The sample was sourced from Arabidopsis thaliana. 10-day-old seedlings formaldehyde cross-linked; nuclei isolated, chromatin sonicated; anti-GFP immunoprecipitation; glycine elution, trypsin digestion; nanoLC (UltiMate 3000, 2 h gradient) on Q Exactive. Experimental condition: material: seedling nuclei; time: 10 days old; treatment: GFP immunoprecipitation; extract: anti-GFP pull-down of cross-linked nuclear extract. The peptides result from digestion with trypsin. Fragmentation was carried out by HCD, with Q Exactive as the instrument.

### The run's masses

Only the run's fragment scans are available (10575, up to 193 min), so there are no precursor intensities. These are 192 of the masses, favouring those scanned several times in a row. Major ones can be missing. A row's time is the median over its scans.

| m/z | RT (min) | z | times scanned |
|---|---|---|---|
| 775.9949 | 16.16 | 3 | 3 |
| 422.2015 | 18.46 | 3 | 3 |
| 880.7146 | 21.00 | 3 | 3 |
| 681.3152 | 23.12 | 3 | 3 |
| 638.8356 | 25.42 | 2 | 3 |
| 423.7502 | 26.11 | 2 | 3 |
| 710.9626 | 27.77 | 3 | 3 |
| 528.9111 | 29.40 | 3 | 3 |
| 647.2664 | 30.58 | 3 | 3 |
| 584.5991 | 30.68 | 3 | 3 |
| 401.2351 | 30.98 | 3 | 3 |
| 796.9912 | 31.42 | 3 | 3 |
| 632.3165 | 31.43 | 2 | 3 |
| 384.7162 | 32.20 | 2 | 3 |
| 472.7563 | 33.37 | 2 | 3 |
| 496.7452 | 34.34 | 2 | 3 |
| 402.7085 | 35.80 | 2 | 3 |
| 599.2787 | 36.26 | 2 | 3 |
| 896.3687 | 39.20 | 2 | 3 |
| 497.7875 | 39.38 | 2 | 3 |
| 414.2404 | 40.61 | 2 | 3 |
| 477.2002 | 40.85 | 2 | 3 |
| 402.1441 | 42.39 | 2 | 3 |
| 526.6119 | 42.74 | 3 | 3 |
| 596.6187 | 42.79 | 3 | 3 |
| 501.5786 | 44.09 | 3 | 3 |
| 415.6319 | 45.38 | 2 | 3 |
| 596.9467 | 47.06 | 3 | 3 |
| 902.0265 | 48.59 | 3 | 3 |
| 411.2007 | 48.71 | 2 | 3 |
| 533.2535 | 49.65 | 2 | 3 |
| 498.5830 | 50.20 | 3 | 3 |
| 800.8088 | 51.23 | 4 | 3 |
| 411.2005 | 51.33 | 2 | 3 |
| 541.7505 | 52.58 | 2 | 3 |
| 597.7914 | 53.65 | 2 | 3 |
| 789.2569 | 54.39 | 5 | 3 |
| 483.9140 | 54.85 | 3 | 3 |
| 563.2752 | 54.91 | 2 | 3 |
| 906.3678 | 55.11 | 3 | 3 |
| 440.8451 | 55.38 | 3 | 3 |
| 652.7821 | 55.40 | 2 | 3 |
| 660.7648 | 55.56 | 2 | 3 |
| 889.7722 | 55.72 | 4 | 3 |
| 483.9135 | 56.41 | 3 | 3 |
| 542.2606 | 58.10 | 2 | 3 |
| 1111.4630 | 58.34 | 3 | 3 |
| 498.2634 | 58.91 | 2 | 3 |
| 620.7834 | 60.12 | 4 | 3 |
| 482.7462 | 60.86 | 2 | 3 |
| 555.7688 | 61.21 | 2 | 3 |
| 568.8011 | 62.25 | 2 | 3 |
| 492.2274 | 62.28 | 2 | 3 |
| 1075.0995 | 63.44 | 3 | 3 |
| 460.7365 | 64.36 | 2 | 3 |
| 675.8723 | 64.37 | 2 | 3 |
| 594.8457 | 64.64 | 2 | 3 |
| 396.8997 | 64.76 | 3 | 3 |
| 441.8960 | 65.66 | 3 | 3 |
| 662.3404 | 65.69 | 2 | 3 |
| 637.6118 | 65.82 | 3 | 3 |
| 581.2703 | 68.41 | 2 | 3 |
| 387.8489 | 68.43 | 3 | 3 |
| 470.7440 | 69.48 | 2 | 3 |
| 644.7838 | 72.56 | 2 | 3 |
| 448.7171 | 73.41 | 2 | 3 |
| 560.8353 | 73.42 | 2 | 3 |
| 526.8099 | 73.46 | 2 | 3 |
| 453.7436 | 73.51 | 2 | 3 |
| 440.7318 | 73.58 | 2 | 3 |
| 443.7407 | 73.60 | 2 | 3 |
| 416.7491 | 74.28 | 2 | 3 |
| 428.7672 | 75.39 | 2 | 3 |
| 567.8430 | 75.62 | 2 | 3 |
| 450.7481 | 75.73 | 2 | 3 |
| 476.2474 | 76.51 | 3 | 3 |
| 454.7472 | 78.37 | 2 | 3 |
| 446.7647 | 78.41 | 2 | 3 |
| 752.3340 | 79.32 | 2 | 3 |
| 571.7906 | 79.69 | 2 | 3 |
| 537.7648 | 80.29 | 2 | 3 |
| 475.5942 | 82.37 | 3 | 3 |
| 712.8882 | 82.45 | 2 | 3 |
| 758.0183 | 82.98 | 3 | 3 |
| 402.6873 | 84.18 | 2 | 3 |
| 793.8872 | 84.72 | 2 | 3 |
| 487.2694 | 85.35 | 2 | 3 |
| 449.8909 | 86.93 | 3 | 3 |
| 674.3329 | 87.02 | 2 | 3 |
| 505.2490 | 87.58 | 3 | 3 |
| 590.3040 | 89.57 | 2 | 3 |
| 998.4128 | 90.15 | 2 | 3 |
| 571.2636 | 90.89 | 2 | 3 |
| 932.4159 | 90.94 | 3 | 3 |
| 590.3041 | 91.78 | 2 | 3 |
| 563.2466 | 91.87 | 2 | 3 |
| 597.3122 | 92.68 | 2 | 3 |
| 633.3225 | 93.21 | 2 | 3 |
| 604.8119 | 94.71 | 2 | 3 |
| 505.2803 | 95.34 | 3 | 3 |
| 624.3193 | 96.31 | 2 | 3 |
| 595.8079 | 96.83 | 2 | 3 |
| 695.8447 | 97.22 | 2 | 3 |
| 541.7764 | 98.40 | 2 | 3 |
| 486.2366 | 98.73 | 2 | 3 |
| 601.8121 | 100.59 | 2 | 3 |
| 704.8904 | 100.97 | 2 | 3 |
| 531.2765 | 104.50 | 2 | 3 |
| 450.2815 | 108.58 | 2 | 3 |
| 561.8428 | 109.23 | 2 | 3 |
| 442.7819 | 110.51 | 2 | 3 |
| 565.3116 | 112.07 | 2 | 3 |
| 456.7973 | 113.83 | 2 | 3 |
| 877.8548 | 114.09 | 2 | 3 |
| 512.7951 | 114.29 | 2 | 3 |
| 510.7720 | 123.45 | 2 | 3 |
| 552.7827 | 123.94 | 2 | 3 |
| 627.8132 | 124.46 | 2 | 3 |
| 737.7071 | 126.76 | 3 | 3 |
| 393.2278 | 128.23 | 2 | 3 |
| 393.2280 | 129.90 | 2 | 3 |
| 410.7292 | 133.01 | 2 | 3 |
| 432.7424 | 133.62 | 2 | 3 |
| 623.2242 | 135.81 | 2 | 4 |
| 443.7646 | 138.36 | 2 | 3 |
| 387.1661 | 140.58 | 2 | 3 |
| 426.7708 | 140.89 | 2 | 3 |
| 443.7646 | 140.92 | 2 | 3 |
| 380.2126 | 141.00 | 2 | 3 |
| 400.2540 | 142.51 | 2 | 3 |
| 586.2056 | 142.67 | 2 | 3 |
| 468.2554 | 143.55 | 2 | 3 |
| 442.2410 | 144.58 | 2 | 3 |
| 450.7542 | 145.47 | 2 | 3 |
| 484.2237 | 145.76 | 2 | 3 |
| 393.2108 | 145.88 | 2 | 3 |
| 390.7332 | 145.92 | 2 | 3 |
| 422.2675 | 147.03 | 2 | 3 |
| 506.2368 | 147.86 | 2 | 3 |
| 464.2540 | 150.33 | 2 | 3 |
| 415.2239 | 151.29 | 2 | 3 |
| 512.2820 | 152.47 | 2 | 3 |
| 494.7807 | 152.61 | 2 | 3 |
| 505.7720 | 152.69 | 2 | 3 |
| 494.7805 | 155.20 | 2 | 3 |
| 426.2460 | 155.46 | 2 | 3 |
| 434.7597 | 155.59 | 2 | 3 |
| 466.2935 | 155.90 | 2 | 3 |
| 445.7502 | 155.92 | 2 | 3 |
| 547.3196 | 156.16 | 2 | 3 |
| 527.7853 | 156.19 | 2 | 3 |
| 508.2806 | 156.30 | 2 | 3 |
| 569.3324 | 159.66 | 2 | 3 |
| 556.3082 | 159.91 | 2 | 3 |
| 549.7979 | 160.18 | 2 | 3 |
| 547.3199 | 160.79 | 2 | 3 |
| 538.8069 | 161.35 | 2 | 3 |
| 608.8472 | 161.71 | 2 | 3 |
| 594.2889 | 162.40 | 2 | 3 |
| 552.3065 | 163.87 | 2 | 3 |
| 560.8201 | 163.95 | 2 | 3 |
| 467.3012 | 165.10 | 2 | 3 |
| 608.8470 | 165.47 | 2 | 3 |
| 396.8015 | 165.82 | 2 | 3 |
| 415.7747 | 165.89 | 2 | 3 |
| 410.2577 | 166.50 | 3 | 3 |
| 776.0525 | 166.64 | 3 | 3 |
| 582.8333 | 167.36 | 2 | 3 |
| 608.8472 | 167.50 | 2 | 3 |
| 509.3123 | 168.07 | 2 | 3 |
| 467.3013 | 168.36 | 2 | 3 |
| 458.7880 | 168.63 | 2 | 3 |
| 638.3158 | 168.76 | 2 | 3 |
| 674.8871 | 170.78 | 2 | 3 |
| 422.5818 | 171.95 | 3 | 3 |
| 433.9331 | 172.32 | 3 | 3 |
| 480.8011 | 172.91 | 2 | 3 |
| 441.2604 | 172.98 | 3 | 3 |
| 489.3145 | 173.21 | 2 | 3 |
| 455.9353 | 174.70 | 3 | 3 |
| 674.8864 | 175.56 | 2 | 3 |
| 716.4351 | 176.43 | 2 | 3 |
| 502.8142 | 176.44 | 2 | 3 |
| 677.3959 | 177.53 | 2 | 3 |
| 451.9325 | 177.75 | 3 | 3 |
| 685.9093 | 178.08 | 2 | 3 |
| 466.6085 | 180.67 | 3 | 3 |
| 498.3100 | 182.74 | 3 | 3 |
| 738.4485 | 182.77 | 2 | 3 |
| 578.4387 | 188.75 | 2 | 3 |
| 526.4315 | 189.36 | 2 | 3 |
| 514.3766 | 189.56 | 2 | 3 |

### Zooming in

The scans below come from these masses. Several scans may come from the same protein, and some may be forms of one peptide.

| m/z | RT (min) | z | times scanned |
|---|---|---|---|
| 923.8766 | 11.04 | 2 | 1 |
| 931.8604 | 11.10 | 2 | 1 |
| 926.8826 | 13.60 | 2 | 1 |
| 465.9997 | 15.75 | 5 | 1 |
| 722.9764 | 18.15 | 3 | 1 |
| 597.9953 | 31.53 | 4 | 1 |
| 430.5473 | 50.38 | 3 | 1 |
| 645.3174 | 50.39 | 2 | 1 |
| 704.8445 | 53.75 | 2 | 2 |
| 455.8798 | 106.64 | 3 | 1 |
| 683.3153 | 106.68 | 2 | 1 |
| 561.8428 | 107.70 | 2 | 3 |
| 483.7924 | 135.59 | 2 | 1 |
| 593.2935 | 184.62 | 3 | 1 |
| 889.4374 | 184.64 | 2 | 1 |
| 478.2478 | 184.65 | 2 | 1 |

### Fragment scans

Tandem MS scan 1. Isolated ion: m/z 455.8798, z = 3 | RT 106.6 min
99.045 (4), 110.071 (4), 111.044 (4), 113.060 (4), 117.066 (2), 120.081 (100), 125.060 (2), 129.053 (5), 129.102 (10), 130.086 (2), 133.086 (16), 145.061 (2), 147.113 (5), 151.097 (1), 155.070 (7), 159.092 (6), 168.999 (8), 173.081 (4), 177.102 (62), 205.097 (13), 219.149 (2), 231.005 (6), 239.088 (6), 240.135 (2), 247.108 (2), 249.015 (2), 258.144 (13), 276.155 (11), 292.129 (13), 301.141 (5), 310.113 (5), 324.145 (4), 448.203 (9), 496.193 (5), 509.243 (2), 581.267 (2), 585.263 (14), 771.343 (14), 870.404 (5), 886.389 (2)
Marked peaks: 110.071 Imm-H, 117.066 internal-SG-CO, 120.081 Imm-F, 129.102 y1-H2O, 130.086 y1-NH3, 145.061 internal-SG, 147.113 y1, 159.092 Imm-W, 177.102 a2, 205.097 b2, 258.144 y2-H2O, 276.155 y2, 292.129 b3, 310.113 internal-HGD, 324.145 internal-WH, 448.203 y4, 496.193 internal-WHGD, 509.243 y8^2+, 581.267 y10^2+, 585.263 y5, 771.343 y6, 870.404 y7
Candidate peptides:
  GFSGFVWHGDEK (0.99)
Protein: DEK domain-containing chromatin-associated protein 3 (DEK3, Q9SUA1)

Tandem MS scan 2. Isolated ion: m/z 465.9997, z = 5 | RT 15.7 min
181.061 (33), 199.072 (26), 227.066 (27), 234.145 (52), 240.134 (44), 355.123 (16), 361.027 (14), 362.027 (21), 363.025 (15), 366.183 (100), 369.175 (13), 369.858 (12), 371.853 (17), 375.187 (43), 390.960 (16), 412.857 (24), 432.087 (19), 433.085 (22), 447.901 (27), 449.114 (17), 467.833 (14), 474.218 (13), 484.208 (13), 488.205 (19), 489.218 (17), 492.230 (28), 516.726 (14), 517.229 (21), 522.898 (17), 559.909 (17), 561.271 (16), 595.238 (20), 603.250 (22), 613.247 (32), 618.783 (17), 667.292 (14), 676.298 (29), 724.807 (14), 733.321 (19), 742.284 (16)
Marked peaks: 227.066 b2-H2O, 234.145 y2, 366.183 y6-H2O^2+, 375.187 y6^2+, 412.857 y10^3+, 474.218 y4-H2O, 484.208 b4-H2O, 488.205 b8^2+, 489.218 y12^3+, 492.230 y4, 522.898 y13^3+, 561.271 y9^2+, 613.247 b5-H2O, 618.783 y10^2+, 667.292 y11-H2O^2+, 676.298 y11^2+, 724.807 y12-NH3^2+, 733.321 y12^2+, 742.284 b6-H2O
Candidate peptides:
  EDEKEETNDDKEDEKEESK (0.90)
Protein: DEK domain-containing chromatin-associated protein 3 (DEK3, Q9SUA1)

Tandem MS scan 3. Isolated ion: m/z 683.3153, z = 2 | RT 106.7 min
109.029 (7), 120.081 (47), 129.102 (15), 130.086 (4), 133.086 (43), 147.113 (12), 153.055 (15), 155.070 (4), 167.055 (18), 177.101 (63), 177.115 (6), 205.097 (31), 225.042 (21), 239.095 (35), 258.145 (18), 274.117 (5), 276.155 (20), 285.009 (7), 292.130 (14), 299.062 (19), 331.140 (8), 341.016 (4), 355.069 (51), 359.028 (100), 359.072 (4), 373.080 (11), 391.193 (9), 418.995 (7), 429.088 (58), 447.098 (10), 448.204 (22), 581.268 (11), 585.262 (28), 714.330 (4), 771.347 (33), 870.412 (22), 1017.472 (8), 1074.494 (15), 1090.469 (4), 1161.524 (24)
The same neutral mass as scan 1, at another charge and at about the same time. Recurring here: scan 1's b3, y1, y2, y4, y5, y6, y7 and y10^2+.
Marked peaks: 120.081 Imm-F, 129.102 y1-H2O, 130.086 y1-NH3, 147.113 y1, 177.101 a2, 205.097 b2, 258.145 y2-H2O, 274.117 b3-H2O, 276.155 y2, 292.130 b3, 331.140 b4-H2O, 448.204 y4, 581.268 y10^2+, 585.262 y5, 771.347 y6, 870.412 y7, 1017.472 y8, 1074.494 y9, 1090.469 b10, 1161.524 y10
Candidate peptides:
  GFSGFVWHGDEK (0.99)
Protein: DEK domain-containing chromatin-associated protein 3 (DEK3, Q9SUA1)

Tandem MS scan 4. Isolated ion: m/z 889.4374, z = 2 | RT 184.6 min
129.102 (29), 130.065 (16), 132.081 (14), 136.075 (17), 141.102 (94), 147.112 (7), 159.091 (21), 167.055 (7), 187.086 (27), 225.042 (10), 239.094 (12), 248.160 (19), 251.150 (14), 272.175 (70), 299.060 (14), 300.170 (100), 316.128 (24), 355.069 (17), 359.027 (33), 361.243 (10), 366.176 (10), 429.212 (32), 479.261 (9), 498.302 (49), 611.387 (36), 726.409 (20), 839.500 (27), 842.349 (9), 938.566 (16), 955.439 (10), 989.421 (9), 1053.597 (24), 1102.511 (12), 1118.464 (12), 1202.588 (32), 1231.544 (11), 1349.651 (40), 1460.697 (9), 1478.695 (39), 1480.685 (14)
Marked peaks: 129.102 y1-H2O, 147.112 y1, 159.091 Imm-W, 248.160 y2, 251.150 internal-IH, 272.175 a2, 300.170 b2, 316.128 internal-WE, 361.243 y3, 366.176 internal-DIH, 429.212 b3, 479.261 internal-LDIH, 498.302 y4, 611.387 y5, 726.409 y6, 839.500 y7, 938.566 y8, 1053.597 y9, 1202.588 y10, 1349.651 y11, 1460.697 y12-H2O, 1478.695 y12
Candidate peptides:
  LWEFC[+45.9877]DVLDIHITK (0.90)
Protein: DEK domain-containing chromatin-associated protein 3 (DEK3, Q9SUA1)

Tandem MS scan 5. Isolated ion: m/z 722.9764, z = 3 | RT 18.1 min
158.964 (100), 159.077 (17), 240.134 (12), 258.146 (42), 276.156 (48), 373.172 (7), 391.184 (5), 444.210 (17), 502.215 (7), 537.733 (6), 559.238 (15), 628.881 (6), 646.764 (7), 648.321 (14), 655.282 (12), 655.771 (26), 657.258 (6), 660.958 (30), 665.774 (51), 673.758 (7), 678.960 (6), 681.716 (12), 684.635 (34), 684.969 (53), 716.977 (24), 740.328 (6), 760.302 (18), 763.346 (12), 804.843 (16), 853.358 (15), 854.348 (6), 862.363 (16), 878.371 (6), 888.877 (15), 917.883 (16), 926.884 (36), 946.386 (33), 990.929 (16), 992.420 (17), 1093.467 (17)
Marked peaks: 159.077 a2, 258.146 y2-H2O, 276.156 y2, 373.172 y3-H2O, 391.184 y3, 444.210 b4, 502.215 y4-H2O, 537.733 b9^2+, 559.238 b5, 648.321 y5, 660.958 y16^3+, 684.635 y17^3+, 684.969 y17^3+ 13C, 716.977 prec-H2O^3+, 740.328 y12^2+, 760.302 b13^2+, 763.346 y6, 804.843 y13^2+, 853.358 y14-H2O^2+, 862.363 y14^2+, 878.371 y7, 888.877 b15^2+, 917.883 y15-H2O^2+, 926.884 y15^2+, 946.386 b16^2+, 990.929 y16^2+, 992.420 y8, 1093.467 y9
Candidate peptides:
  DAKEDEKEETNDDKEDEK (0.99)
Protein: DEK domain-containing chromatin-associated protein 3 (DEK3, Q9SUA1)

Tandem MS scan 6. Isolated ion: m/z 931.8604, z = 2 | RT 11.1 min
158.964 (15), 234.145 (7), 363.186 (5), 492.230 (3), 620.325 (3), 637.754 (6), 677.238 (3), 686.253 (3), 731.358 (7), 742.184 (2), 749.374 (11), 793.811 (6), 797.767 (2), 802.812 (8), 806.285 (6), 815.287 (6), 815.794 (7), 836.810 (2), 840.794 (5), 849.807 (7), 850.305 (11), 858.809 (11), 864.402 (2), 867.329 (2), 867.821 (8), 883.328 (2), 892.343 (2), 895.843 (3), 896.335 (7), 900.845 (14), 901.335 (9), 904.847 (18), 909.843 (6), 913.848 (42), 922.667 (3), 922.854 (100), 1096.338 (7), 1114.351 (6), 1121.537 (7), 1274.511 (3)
Marked peaks: 234.145 y2, 363.186 y3, 492.230 y4, 620.325 y5, 637.754 y10^2+, 677.238 b11-H2O^2+, 686.253 b11^2+, 731.358 y6-H2O, 742.184 b6, 749.374 y6, 793.811 y13-H2O^2+, 802.812 y13^2+, 806.285 b13-H2O^2+, 815.287 b13^2+, 815.794 b13^2+ 13C, 849.807 b14-H2O^2+, 850.305 b14-NH3^2+, 858.809 b14^2+, 864.402 y7, 867.329 y14^2+, 922.854 prec-H2O^2+, 1096.338 b9-H2O, 1114.351 b9, 1121.537 y9, 1274.511 y10
Candidate peptides:
  EETNDDKEDEKEESK plus a calcium ion in place of two protons (+37.947 Da), site not determined (0.90)
Protein: DEK domain-containing chromatin-associated protein 3 (DEK3, Q9SUA1)

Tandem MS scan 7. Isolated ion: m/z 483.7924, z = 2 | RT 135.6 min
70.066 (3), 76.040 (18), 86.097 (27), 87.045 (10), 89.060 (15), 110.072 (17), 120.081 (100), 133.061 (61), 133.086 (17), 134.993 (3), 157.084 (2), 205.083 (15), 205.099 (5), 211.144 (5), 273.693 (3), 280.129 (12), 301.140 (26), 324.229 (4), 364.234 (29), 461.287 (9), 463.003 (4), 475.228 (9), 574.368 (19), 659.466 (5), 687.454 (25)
Marked peaks: 70.066 Imm-P, 76.040 y1, 86.097 Imm-L/I, 110.072 Imm-H, 120.081 Imm-F, 133.061 y2, 205.099 internal-FG, 211.144 internal-PI, 280.129 y3, 324.229 internal-PIL, 364.234 b3, 461.287 b4, 574.368 b5, 687.454 b6
Candidate peptides:
  LLHPILFGG (0.99)
Protein: DEK domain-containing chromatin-associated protein 3 (DEK3, Q9SUA1)

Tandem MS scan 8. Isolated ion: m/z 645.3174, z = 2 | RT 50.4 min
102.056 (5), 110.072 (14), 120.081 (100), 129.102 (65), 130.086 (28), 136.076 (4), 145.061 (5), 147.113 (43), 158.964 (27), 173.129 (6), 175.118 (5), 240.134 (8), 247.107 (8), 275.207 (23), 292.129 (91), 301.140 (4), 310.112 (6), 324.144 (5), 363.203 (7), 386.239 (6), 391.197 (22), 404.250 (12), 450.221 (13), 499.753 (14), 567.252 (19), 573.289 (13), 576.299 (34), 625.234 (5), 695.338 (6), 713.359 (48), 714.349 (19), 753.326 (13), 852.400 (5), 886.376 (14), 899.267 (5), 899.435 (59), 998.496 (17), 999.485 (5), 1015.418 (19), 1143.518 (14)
Marked peaks: 102.056 Imm-E, 110.072 Imm-H, 120.081 Imm-F, 129.102 y1-H2O, 130.086 y1-NH3, 145.061 b2, 147.113 y1, 275.207 y2, 292.129 b3, 310.112 internal-HGD, 324.144 internal-WH, 363.203 a4, 386.239 y3-H2O, 391.197 b4, 404.250 y3, 450.221 y7^2+, 499.753 y8^2+, 573.289 y9^2+, 576.299 y5, 695.338 y6-H2O, 713.359 y6, 886.376 b8, 899.435 y7, 998.496 y8, 1015.418 b9, 1143.518 b10
Candidate peptides:
  SGFVWHGDEKK (0.99)
Protein: DEK domain-containing chromatin-associated protein 3 (DEK3, Q9SUA1)

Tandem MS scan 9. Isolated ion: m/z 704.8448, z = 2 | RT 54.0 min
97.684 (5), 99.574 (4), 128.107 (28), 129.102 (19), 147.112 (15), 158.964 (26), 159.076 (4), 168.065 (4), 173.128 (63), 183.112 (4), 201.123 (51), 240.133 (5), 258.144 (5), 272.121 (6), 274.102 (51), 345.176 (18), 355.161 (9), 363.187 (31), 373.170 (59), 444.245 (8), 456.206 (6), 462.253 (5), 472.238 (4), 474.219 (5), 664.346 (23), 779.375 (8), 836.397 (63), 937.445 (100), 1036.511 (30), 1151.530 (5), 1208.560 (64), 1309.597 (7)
Marked peaks: 129.102 y1-H2O, 147.112 y1, 159.076 internal-TG, 173.128 a2, 183.112 b2-H2O, 201.123 b2, 240.133 b3-H2O, 258.144 b3, 272.121 internal-GDV, 274.102 internal-TGD, 345.176 y3-H2O, 355.161 b4-H2O, 363.187 y3, 373.170 b4, 444.245 y4-H2O, 462.253 y4, 472.238 b5, 664.346 y6, 779.375 y7, 836.397 y8, 937.445 y9, 1036.511 y10, 1151.530 y11, 1208.560 y12, 1309.597 y13
Candidate peptides:
  VTGDVTGDTTVSEK (0.99)
Protein: DEK domain-containing chromatin-associated protein 3 (DEK3, Q9SUA1)

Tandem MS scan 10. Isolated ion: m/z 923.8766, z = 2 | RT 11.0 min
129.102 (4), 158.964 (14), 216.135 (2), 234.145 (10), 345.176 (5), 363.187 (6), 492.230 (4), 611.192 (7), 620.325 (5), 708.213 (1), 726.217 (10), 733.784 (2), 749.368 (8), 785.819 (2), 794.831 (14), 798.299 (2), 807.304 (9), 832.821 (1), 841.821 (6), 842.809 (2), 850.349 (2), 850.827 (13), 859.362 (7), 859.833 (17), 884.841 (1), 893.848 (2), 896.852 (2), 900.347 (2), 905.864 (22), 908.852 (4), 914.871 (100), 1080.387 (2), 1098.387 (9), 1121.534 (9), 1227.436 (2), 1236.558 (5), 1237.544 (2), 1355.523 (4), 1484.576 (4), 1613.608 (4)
Marked peaks: no ion series assigned
Candidate peptides: unidentified

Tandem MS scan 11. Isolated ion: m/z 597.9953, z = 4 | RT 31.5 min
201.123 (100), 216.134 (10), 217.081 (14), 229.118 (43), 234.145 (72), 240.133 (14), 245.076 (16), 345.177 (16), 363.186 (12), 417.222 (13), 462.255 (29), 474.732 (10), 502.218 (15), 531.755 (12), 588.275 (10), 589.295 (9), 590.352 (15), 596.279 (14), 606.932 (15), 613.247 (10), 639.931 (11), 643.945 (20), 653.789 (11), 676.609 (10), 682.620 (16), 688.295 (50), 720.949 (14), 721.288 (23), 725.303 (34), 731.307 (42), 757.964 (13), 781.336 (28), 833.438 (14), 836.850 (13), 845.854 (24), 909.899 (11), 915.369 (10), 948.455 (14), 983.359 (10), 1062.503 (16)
Marked peaks: 201.123 a2, 216.134 y2-H2O, 217.081 internal-ES, 229.118 b2, 234.145 y2, 245.076 internal-ED, 345.177 y3-H2O, 363.186 y3, 417.222 y7^2+, 462.255 y4, 474.732 y8^2+, 502.218 internal-EDEK, 531.755 y9^2+, 590.352 y5, 596.279 y10^2+, 653.789 y11^2+, 682.620 y17^3+, 720.949 y18^3+, 721.288 y18^3+ 13C, 781.336 y14-H3PO4^2+, 833.438 y7, 845.854 y15-H3PO4^2+, 909.899 y16-H3PO4^2+, 915.369 b16-H3PO4^2+, 948.455 y8, 1062.503 y9
Candidate peptides:
  VEDEKEGS(ph)EDENDNEKVESK (0.95)
Protein: DEK domain-containing chromatin-associated protein 3 (DEK3, Q9SUA1)

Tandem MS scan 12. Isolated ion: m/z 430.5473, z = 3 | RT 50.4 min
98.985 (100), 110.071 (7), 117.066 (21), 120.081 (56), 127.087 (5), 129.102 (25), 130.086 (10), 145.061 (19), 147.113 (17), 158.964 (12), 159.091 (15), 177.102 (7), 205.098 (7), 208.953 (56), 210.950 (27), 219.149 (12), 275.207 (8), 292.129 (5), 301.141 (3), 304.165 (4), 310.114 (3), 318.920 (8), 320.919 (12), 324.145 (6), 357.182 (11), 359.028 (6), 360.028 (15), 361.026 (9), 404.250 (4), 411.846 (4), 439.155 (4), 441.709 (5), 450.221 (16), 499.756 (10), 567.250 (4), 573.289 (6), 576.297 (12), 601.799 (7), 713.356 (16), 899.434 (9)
Same neutral mass as scan 8, at another charge and at about the same time. Recurring here: that scan's y2, y3, y5, y6, y7, y7^2+, y8^2+ and y9^2+.
Marked peaks: 110.071 Imm-H, 117.066 a2, 120.081 Imm-F, 129.102 y1-H2O, 130.086 y1-NH3, 145.061 b2, 147.113 y1, 159.091 Imm-W, 177.102 internal-GF-CO, 205.098 internal-GF, 275.207 y2, 292.129 b3, 304.165 internal-GFV, 310.114 internal-HGD, 324.145 internal-WH, 357.182 y6^2+, 404.250 y3, 439.155 internal-HGDE, 441.709 y7-NH3^2+, 450.221 y7^2+, 499.756 y8^2+, 573.289 y9^2+, 576.297 y5, 601.799 y10^2+, 713.356 y6, 899.434 y7
Candidate peptides:
  SGFVWHGDEKK (0.99)
Protein: DEK domain-containing chromatin-associated protein 3 (DEK3, Q9SUA1)

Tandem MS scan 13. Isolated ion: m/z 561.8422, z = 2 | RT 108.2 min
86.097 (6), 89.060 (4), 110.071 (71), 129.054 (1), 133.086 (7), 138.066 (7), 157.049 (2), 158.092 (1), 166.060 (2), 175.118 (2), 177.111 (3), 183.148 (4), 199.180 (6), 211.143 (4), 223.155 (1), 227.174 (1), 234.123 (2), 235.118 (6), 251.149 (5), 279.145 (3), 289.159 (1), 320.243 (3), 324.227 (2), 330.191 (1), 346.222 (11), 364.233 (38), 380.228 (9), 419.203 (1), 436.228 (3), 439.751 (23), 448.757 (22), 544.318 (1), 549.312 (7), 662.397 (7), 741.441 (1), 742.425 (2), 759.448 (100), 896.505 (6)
Against scan 7, the neutral mass is about 156.10 Da heavier. The peaks in common include that scan's b3. Moved by the same mass: scan 7's y2 to 289.159 (y3 here), y3 to 436.228 (y4 here).
Marked peaks: 86.097 Imm-L/I, 110.071 Imm-H, 158.092 y1-NH3, 175.118 y1, 183.148 internal-PI-CO, 199.180 a2, 211.143 internal-PI, 223.155 internal-LH-CO, 227.174 b2, 235.118 internal-HP, 251.149 internal-LH, 289.159 y3, 324.227 internal-PIL, 346.222 b3-H2O, 364.233 b3, 380.228 y7^2+, 419.203 y4-NH3, 436.228 y4, 448.757 y8^2+, 549.312 y5, 662.397 y6, 742.425 y7-NH3, 759.448 y7, 896.505 y8
Candidate peptides:
  LLHPILFGGR (0.99)
Protein: DEK domain-containing chromatin-associated protein 3 (DEK3, Q9SUA1)

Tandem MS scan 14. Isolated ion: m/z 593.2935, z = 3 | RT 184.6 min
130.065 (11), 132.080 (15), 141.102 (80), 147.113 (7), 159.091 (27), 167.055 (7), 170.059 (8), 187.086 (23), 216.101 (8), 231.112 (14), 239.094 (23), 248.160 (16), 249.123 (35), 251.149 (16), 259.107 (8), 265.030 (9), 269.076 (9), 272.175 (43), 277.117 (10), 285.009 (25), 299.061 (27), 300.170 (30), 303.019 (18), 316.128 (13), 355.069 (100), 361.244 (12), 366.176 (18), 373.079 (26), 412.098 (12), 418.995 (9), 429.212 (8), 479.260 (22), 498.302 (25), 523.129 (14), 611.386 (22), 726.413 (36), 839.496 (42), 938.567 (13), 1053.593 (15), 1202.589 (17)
The same neutral mass as scan 4, at another charge and at about the same time. Recurring here: that scan's y3, y4, y5, y6, y7, y8, y9 and y10.
Marked peaks: 147.113 y1, 159.091 Imm-W, 248.160 y2, 272.175 a2, 300.170 b2, 361.244 y3, 366.176 internal-DIH, 412.098 internal-FC[+45.9877]D, 429.212 b3, 479.260 internal-LDIH, 498.302 y4, 611.386 y5, 726.413 y6, 839.496 y7, 938.567 y8, 1053.593 y9, 1202.589 y10
Candidate peptides:
  LWEFC[+45.9877]DVLDIHITK (0.90)
Protein: DEK domain-containing chromatin-associated protein 3 (DEK3, Q9SUA1)

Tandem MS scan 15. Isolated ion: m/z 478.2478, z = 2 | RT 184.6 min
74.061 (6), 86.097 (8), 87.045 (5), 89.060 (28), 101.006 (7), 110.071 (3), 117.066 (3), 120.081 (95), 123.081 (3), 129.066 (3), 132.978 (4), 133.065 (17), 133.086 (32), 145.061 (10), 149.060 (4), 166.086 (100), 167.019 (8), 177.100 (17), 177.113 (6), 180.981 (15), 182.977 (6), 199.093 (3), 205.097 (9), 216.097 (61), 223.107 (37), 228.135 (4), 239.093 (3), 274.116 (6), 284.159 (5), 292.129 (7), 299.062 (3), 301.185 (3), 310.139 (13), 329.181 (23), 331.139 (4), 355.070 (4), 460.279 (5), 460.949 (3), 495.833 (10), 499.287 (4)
Marked peaks: 74.061 a1, 86.097 Imm-L/I, 117.066 internal-SG-CO, 120.081 Imm-F, 145.061 internal-SG, 166.086 y1, 205.097 y2-H2O, 216.097 b2, 223.107 y2, 228.135 internal-NI, 292.129 y3-H2O, 301.185 a3, 310.139 y3, 329.181 b3, 499.287 b5
Candidate peptides:
  TNILGFSGF (0.99)
Protein: DEK domain-containing chromatin-associated protein 3 (DEK3, Q9SUA1)

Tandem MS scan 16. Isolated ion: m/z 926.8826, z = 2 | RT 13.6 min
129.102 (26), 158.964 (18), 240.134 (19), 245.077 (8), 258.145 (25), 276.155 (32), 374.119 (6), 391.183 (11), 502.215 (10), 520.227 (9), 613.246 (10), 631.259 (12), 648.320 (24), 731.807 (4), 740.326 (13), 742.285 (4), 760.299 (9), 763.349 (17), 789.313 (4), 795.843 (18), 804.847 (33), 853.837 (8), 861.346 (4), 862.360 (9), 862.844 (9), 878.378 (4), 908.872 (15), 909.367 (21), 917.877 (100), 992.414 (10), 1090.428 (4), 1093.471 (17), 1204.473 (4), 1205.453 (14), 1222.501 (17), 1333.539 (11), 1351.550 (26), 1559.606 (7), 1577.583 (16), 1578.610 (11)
Relative to scan 5, this peptide measures about 314.16 Da lighter. The peaks in common include scan 5's y5, y6, y7, y8, y9, y12^2+, y13^2+ and y14^2+. Shifted by that mass, divided by the ion's charge: that scan's b5 to 245.077 (b2 here), b15^2+ to 731.807 (b12^2+ here), b16^2+ to 789.313 (b13^2+ here).
Marked peaks: 129.102 y1-H2O, 245.077 b2, 258.145 y2-H2O, 276.155 y2, 374.119 b3, 391.183 y3, 502.215 b4, 520.227 y4, 613.246 b5-H2O, 631.259 b5, 648.320 y5, 731.807 b12^2+, 740.326 y12^2+, 742.285 b6-H2O, 760.299 b6, 763.349 y6, 789.313 b13^2+, 795.843 y13-H2O^2+, 804.847 y13^2+, 853.837 b14^2+, 861.346 b7, 862.360 y14^2+, 878.378 y7, 917.877 prec-H2O^2+, 992.414 y8, 1090.428 b9, 1093.471 y9, 1205.453 b10, 1222.501 y10, 1333.539 b11, 1351.550 y11, 1559.606 b13-H2O
Candidate peptides:
  EDEKEETNDDKEDEK (0.99)
Protein: DEK domain-containing chromatin-associated protein 3 (DEK3, Q9SUA1)

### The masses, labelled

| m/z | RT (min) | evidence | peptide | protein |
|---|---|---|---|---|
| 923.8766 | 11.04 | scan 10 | unassigned | - |
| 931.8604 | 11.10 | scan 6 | EETNDDKEDEKEESK with a calcium ion in place of two protons (+37.947 Da); the site is not settled | DEK3 |
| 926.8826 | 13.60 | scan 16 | EDEKEETNDDKEDEK | DEK3 |
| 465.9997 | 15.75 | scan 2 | EDEKEETNDDKEDEKEESK | DEK3 |
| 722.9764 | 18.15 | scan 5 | DAKEDEKEETNDDKEDEK | DEK3 |
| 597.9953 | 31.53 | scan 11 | VEDEKEGS(ph)EDENDNEKVESK | DEK3 |
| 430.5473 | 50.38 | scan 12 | SGFVWHGDEKK | DEK3 |
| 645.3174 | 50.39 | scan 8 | SGFVWHGDEKK | DEK3 |
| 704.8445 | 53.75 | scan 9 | VTGDVTGDTTVSEK | DEK3 |
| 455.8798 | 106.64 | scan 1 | GFSGFVWHGDEK | DEK3 |
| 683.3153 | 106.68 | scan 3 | GFSGFVWHGDEK | DEK3 |
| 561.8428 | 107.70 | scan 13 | LLHPILFGGR | DEK3 |
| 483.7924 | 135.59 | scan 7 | LLHPILFGG | DEK3 |
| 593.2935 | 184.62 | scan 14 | LWEFC[+45.9877]DVLDIHITK | DEK3 |
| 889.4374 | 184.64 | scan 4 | LWEFC[+45.9877]DVLDIHITK | DEK3 |
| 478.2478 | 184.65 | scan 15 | TNILGFSGF | DEK3 |

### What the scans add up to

- Scans 1, 2, 3, 4, 5, 6, 7, 8, 9, 11, 12, 13, 14, 15 and 16: 12 peptides of DEK domain-containing chromatin-associated protein 3 (DEK3, Q9SUA1). These scans cover residues 240-281, 372-381, 390-406, 423-436 and 457-470 of its 763 residues.